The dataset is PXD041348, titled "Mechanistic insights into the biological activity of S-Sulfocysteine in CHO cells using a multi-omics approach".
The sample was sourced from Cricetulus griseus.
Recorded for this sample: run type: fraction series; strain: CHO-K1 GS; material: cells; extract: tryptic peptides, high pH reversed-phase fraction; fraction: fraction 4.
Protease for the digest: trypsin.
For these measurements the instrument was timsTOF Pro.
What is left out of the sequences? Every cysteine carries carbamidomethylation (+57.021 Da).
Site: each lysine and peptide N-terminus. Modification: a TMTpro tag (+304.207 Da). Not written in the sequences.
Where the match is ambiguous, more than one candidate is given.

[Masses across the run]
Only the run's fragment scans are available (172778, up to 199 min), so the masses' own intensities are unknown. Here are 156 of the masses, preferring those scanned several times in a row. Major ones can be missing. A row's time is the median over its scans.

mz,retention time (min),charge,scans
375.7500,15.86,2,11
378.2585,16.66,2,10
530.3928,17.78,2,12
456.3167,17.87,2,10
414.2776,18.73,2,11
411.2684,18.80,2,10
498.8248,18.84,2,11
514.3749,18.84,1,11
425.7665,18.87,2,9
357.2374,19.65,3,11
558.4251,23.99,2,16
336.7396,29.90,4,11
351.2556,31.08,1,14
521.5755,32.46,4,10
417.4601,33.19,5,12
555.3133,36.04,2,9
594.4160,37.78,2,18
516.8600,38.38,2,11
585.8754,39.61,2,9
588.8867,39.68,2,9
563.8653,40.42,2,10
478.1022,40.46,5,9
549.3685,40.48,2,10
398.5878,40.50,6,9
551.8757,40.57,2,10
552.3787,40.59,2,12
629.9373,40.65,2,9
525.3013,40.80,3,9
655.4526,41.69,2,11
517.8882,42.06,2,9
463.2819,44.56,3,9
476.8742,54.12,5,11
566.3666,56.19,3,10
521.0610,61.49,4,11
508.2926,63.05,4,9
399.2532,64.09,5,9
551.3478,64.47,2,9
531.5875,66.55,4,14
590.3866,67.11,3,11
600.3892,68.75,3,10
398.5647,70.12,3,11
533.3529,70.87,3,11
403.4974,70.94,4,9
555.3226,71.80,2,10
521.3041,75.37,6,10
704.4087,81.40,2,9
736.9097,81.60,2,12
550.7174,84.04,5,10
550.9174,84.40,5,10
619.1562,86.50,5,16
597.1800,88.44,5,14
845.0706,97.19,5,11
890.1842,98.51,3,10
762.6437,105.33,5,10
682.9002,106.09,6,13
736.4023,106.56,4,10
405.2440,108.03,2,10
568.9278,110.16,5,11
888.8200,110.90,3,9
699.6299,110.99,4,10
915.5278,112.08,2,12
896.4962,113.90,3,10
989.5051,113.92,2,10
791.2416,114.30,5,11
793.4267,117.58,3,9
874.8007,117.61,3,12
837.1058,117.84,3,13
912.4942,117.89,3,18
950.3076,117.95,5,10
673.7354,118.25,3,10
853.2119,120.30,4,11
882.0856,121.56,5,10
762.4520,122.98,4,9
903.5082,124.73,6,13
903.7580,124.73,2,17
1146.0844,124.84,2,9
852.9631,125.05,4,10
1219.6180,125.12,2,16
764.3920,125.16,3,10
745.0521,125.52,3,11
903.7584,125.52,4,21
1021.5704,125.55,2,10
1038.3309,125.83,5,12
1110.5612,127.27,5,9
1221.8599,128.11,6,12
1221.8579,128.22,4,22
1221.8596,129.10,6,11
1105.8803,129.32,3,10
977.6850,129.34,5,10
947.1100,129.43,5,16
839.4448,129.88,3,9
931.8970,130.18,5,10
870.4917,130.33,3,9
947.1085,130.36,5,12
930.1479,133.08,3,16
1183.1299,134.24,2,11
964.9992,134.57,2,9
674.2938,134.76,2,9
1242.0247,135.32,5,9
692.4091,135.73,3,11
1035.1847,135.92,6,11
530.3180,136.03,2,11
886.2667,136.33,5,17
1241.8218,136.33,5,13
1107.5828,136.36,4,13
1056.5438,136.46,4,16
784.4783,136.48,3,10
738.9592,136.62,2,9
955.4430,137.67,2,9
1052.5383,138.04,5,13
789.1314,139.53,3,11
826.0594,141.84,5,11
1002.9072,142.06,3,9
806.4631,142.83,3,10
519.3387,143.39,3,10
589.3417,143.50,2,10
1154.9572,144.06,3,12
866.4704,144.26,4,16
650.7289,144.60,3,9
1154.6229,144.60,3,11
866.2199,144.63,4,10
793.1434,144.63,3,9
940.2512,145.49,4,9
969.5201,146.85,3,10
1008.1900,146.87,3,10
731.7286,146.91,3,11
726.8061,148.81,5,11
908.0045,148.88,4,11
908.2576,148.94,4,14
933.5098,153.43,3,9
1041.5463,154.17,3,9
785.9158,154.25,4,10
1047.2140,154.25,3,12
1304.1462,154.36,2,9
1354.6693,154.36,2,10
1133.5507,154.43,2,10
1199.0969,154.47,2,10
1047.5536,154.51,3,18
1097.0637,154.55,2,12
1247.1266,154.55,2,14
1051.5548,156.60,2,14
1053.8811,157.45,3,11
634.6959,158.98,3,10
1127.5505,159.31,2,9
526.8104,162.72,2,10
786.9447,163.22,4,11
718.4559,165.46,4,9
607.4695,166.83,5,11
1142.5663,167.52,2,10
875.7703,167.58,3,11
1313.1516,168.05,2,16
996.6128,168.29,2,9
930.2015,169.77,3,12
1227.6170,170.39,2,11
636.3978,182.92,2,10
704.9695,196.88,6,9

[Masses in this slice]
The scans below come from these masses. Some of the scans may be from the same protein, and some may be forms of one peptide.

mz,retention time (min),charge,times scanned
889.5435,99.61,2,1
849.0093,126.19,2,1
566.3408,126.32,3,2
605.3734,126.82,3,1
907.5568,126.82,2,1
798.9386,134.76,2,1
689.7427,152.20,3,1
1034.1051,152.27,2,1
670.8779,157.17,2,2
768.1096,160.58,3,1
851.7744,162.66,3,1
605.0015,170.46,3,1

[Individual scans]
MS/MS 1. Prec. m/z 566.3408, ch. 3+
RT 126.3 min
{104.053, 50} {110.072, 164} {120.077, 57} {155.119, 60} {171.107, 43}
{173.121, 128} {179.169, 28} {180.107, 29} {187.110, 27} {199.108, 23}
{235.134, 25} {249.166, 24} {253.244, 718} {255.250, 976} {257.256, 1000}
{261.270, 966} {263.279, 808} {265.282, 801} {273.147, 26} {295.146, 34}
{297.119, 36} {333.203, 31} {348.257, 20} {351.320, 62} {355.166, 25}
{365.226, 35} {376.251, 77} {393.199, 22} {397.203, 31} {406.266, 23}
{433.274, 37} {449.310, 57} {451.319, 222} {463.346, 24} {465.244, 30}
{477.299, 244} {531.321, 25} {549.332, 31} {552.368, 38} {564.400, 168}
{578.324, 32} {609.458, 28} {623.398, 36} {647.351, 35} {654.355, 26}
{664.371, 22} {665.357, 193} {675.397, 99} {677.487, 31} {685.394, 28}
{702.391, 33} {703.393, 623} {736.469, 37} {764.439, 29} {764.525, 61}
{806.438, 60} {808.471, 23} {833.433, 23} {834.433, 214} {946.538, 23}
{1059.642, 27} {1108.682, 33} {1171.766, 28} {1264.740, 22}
Identified fragments: 451.319 -> y1, 564.400 -> y2, 677.487 -> y3, 764.525 -> y4, 376.251 -> b1, 477.299 -> b2, 703.393 -> b4, 834.433 -> b5, 348.257 -> a1, 675.397 -> a4, 806.438 -> a5, 104.053 -> M immonium
What it could be:
1. ATPEMVSLLK - 99%
Source protein: Glutaryl-CoA dehydrogenase, mitochondrial (A0A8C2M4Z8)

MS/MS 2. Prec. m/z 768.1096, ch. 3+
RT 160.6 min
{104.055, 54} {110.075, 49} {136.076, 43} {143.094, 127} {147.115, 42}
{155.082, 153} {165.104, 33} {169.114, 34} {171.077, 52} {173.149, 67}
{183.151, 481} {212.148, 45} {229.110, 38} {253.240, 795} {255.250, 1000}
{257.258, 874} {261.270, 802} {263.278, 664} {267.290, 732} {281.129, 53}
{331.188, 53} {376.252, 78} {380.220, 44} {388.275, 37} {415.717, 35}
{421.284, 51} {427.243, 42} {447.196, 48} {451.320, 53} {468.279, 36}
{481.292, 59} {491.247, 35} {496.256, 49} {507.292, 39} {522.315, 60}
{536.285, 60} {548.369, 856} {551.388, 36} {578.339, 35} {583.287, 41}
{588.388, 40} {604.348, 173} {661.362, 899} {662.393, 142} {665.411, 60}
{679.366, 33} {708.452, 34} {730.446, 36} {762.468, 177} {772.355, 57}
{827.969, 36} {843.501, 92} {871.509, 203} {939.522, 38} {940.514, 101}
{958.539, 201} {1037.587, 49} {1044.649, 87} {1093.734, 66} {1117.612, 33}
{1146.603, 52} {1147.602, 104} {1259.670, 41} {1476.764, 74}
Identified fragments: 451.320 -> y1, 548.369 -> y2, 762.468 -> y4, 522.315 -> y7^2+, 376.252 -> b1, 604.348 -> b3, 661.362 -> b4, 871.509 -> b6, 958.539 -> b7, 1146.603 -> b9, 1259.670 -> b10, 940.514 -> b7-H2O, 496.256 -> int PMGPL, 583.287 -> int PMGPLS, 104.055 -> M immonium
What it could be:
1. APMGPLSMGLPLAVDPK - 99%
Source protein: Nuclear receptor corepressor 2 (I79_015569, G3HX52)

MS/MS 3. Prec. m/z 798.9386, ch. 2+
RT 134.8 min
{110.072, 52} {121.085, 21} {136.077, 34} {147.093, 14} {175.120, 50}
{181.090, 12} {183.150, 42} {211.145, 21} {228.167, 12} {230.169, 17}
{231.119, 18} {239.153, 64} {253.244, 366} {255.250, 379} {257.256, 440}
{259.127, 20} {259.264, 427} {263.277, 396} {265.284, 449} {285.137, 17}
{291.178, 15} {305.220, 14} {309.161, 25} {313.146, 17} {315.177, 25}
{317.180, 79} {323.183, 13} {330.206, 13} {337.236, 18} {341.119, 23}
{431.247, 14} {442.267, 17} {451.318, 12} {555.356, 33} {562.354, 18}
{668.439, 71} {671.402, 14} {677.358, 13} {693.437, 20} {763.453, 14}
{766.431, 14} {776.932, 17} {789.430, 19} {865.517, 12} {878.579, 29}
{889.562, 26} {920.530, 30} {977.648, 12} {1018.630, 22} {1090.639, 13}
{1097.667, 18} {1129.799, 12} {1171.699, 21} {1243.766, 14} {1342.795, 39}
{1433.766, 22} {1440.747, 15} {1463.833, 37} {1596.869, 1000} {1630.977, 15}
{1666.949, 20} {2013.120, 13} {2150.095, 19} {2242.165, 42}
Identified fragments: none made
What it could be: no reliable match

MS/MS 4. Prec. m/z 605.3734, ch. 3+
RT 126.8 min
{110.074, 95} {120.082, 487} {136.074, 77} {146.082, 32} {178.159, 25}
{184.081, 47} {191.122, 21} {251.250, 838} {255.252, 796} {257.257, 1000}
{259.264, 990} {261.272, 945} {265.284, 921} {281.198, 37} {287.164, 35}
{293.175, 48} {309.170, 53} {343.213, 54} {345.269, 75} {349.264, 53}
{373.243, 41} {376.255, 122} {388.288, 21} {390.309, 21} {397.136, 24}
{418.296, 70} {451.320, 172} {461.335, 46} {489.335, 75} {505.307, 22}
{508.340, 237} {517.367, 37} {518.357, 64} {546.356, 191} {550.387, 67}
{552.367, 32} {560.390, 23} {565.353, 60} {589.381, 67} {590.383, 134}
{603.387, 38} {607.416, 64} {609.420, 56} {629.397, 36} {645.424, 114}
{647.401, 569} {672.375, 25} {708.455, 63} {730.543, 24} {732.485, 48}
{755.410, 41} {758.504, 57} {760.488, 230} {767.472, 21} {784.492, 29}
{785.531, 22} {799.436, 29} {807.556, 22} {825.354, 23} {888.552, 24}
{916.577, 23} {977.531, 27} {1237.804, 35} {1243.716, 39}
Identified fragments: 451.320 -> y1, 508.340 -> y2, 607.416 -> y3, 708.455 -> y4, 376.255 -> b1, 489.335 -> b2, 590.383 -> b3, 647.401 -> b4, 760.488 -> b5, 888.552 -> b6, 629.397 -> b4-H2O, 461.335 -> a2, 120.082 -> F immonium
What it could be:
1. AITGIQAFTVGK - 99%
Source protein: Glutaryl-CoA dehydrogenase, mitochondrial (A0A8C2M4Z8)

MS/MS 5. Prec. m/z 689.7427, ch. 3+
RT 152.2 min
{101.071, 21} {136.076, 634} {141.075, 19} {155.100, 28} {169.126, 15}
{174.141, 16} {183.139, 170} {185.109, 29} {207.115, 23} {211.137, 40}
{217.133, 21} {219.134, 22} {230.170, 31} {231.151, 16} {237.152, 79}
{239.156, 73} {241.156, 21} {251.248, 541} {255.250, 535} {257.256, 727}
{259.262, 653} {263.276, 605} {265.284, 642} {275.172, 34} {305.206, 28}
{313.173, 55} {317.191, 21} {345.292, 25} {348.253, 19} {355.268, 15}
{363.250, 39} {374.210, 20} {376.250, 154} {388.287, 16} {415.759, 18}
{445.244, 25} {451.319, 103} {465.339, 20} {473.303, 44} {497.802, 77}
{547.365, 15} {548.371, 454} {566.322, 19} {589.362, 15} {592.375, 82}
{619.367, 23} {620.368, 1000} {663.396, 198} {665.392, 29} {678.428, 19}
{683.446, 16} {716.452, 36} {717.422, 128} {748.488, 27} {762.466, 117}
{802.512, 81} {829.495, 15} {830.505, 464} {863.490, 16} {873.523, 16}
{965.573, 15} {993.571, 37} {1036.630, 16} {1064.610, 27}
Identified fragments: 451.319 -> y1, 548.371 -> y2, 663.396 -> y3, 762.466 -> y4, 376.250 -> b1, 473.303 -> b2, 620.368 -> b3, 717.422 -> b4, 830.505 -> b5, 993.571 -> b6, 1064.610 -> b7, 348.253 -> a1, 592.375 -> a3, 802.512 -> a5, 965.573 -> a6, 445.244 -> int PLYA, 101.071 -> Q immonium, 136.076 -> Y immonium
What it could be:
1. APFPLYALQVDPK - 99%
Source protein: Prolactin regulatory element-binding protein (Preb, G3GXS8)

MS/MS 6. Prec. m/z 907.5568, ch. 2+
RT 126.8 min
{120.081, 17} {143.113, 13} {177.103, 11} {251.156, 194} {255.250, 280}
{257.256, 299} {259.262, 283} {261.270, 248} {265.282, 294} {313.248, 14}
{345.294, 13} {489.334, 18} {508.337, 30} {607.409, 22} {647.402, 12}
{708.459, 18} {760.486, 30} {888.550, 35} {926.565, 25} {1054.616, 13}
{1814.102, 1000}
The same neutral mass as scan 4, in a different charge state and at about the same time. Recurring here: scan 4's b2, b4, b5, b6, y2, y3 and y4.
Identified fragments: 508.337 -> y2, 607.409 -> y3, 708.459 -> y4, 926.565 -> y6, 1054.616 -> y7, 489.334 -> b2, 647.402 -> b4, 760.486 -> b5, 888.550 -> b6, 1814.102 -> precursor, 120.081 -> F immonium
What it could be:
1. AITGIQAFTVGK - 90%
Source protein: Glutaryl-CoA dehydrogenase, mitochondrial (A0A8C2M4Z8)

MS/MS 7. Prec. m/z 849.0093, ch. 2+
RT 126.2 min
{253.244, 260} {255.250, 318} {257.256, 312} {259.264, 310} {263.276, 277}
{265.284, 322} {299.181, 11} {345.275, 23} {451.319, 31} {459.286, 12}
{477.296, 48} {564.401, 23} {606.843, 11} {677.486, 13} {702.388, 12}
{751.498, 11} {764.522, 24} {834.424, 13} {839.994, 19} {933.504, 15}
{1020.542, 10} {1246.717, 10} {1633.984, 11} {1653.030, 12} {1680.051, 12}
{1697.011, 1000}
The same neutral mass as scan 1, at another charge and at about the same time. The peaks in common include that scan's b2, b5, y1, y2, y3 and y4.
Identified fragments: 451.319 -> y1, 564.401 -> y2, 677.486 -> y3, 764.522 -> y4, 477.296 -> b2, 834.424 -> b5, 933.504 -> b6, 1020.542 -> b7, 1246.717 -> b9, 459.286 -> b2-H2O, 839.994 -> precursor-H2O^2+, 1697.011 -> precursor
What it could be:
1. ATPEMVSLLK - 90%
Source protein: Glutaryl-CoA dehydrogenase, mitochondrial (A0A8C2M4Z8)

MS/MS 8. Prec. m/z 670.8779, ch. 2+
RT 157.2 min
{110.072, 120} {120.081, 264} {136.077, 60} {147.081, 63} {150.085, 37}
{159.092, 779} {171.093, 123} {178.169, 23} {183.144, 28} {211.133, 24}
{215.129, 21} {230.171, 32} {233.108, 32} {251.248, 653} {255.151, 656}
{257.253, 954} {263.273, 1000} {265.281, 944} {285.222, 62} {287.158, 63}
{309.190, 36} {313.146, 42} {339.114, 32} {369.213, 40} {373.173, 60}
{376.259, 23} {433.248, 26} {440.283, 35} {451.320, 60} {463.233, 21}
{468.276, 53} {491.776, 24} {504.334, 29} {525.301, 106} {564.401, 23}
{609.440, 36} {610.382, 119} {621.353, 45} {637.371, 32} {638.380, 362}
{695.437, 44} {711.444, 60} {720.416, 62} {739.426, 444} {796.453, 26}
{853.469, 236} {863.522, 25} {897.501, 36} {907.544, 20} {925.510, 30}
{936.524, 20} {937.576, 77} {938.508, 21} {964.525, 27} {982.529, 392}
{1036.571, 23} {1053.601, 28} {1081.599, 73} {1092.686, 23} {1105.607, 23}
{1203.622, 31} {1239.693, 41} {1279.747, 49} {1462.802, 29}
Identified fragments: 468.276 -> b1, 525.301 -> b2, 638.380 -> b3, 739.426 -> b4, 925.510 -> b5, 982.529 -> b6, 1081.599 -> b7, 964.525 -> b6-H2O, 440.283 -> a1, 610.382 -> a3, 1053.601 -> a7, 136.077 -> Y immonium, 159.092 -> W immonium
What it could be:
1. YGITWGVLGA - 99%
Source protein: Glutaryl-CoA dehydrogenase, mitochondrial (A0A8C2M4Z8)

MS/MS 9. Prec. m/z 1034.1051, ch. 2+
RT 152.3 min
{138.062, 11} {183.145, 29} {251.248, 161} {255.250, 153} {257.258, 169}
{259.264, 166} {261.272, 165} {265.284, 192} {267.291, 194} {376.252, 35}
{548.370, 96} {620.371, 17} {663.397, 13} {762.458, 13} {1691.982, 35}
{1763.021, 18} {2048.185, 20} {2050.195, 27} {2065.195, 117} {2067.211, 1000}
Same neutral mass as scan 5, in a different charge state and at about the same time. Recurring here: scan 5's b1, b3, y2, y3 and y4.
Identified fragments: 548.370 -> y2, 663.397 -> y3, 762.458 -> y4, 1691.982 -> y12, 376.252 -> b1, 620.371 -> b3, 2067.211 -> precursor
What it could be:
1. APFPLYALQVDPK - 90%
Source protein: Prolactin regulatory element-binding protein (Preb, G3GXS8)

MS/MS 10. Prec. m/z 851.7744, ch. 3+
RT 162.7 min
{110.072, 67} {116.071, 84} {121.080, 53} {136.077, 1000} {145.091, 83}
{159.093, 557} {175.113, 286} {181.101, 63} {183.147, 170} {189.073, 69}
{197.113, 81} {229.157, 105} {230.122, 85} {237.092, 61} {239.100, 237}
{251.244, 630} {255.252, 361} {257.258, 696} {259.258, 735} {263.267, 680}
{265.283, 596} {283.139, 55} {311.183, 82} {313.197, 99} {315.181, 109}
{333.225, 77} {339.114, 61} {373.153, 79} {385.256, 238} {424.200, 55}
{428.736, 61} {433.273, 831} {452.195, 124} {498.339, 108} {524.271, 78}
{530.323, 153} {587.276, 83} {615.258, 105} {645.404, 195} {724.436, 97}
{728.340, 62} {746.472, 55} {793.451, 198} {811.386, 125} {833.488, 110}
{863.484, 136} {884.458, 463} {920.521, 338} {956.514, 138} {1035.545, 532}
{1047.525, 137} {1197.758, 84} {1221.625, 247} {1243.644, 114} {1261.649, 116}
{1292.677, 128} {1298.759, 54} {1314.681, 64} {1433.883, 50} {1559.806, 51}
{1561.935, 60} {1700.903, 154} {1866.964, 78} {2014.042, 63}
Identified fragments: 385.256 -> y3, 498.339 -> y4, 645.404 -> y5, 833.488 -> y7, 920.521 -> y8, 1035.545 -> y9, 1221.625 -> y10, 433.273 -> b1, 530.323 -> b2, 724.436 -> b4, 884.458 -> b5, 1047.525 -> b6, 1261.649 -> b8, 1243.644 -> b8-H2O, 1314.681 -> b9-H2O, 373.153 -> int AWD, 452.195 -> int PPPC, 615.258 -> int PPPCY, 728.340 -> int PPPCYL, 136.077 -> Y immonium, 159.093 -> W immonium
What it could be:
1. QPPPCYLTAWDSSTFLPLR - 99%
Source protein: Prolactin regulatory element-binding protein (Preb, G3GXS8)

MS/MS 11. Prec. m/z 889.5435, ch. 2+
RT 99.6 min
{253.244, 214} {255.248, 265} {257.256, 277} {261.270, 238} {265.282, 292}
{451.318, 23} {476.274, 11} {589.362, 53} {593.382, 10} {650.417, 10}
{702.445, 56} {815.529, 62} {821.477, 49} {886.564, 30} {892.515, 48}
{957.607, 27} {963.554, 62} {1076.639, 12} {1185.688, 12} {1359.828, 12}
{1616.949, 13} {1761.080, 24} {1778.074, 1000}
Identified fragments: 451.318 -> y1, 650.417 -> y4, 821.477 -> y7, 892.515 -> y8, 963.554 -> y9, 1076.639 -> y10, 1359.828 -> y13, 476.274 -> b2, 589.362 -> b3, 702.445 -> b4, 815.529 -> b5, 886.564 -> b6, 957.607 -> b7, 1185.688 -> b11, 1778.074 -> precursor
What it could be:
1. NGLLIAAGGGGAAK - 99%
Source protein: Prolactin regulatory element-binding protein (Preb, G3GXS8)

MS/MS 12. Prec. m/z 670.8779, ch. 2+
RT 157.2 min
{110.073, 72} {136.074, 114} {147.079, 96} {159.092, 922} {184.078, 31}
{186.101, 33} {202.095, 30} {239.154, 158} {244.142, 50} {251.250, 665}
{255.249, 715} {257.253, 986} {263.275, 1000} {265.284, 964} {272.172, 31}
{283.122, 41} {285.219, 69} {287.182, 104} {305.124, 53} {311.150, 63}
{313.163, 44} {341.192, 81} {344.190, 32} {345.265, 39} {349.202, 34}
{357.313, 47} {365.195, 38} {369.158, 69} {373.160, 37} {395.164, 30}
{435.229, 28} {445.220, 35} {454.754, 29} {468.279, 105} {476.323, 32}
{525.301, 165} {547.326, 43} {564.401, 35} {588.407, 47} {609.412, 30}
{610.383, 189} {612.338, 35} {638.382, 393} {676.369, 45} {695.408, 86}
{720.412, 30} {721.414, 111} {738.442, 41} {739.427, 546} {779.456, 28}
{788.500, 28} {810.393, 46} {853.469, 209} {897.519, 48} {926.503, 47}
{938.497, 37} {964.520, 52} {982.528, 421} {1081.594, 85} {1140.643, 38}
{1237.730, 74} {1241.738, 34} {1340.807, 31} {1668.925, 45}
Same precursor as scan 8 and at about the same time. Recurring here: scan 8's b1, b2, b3, b4, b6 and b7.
Identified fragments: 147.079 -> y2, 468.279 -> b1, 525.301 -> b2, 638.382 -> b3, 739.427 -> b4, 982.528 -> b6, 1081.594 -> b7, 721.414 -> b4-H2O, 964.520 -> b6-H2O, 610.383 -> a3, 136.074 -> Y immonium, 159.092 -> W immonium
What it could be:
1. YGITWGVLGA - 99%
Source protein: Glutaryl-CoA dehydrogenase, mitochondrial (A0A8C2M4Z8)

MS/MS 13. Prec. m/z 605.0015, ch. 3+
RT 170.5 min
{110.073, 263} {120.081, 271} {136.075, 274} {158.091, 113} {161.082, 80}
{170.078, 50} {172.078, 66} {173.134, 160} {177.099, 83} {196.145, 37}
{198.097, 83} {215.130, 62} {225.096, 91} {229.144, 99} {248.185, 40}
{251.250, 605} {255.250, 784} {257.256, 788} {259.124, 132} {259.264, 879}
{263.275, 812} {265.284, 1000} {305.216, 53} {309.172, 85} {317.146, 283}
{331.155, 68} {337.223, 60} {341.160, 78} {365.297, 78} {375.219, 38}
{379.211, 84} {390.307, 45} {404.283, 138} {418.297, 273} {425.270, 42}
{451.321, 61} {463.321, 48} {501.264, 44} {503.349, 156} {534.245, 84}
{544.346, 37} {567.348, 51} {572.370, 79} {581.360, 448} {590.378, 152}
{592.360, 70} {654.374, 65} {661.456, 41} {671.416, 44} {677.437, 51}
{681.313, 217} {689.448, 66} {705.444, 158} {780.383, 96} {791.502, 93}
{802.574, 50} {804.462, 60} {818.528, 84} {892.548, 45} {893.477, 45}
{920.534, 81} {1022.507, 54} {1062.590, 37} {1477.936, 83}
Identified fragments: 534.245 -> y5, 681.313 -> y6, 341.160 -> y6^2+, 780.383 -> y7, 893.477 -> y8, 1022.507 -> y9, 418.297 -> b1, 581.360 -> b2, 791.502 -> b4, 920.534 -> b5, 158.091 -> y1-NH3, 390.307 -> a1, 892.548 -> a5, 120.081 -> F immonium, 136.075 -> Y immonium, 305.216 -> whole tag
What it could be:
1. LYPLEIVFGMNGR - 99%
Source protein: Exosome complex component RRP40 (Exosc3, A0A3L7I3A1)

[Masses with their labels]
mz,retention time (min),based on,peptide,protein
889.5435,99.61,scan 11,NGLLIAAGGGGAAK,Preb
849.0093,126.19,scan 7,ATPEMVSLLK,"Glutaryl-CoA dehydrogenase, mitochondrial (A0A8C2M4Z8)"
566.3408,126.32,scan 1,ATPEMVSLLK,"Glutaryl-CoA dehydrogenase, mitochondrial (A0A8C2M4Z8)"
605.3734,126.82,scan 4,AITGIQAFTVGK,"Glutaryl-CoA dehydrogenase, mitochondrial (A0A8C2M4Z8)"
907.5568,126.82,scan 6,AITGIQAFTVGK,"Glutaryl-CoA dehydrogenase, mitochondrial (A0A8C2M4Z8)"
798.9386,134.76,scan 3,unlabelled,-
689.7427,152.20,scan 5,APFPLYALQVDPK,Preb
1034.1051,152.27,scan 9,APFPLYALQVDPK,Preb
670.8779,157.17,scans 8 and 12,YGITWGVLGA,"Glutaryl-CoA dehydrogenase, mitochondrial (A0A8C2M4Z8)"
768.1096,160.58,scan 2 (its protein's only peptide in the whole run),APMGPLSMGLPLAVDPK,Nuclear receptor corepressor 2 (G3HX52) (rests on one peptide)
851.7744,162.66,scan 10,QPPPCYLTAWDSSTFLPLR,Preb
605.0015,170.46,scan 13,LYPLEIVFGMNGR,Exosc3

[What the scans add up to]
- Scans 1, 4, 6, 7, 8 and 12: 3 peptides of Glutaryl-CoA dehydrogenase, mitochondrial (A0A8C2M4Z8). These scans cover residues 292-301, 359-368 and 424-435 of its 435 residues.
- Scans 5, 9, 10 and 11: 3 peptides of Prolactin regulatory element-binding protein (Preb, G3GXS8). These scans cover residues 12-38 and 276-294 of its 417 residues.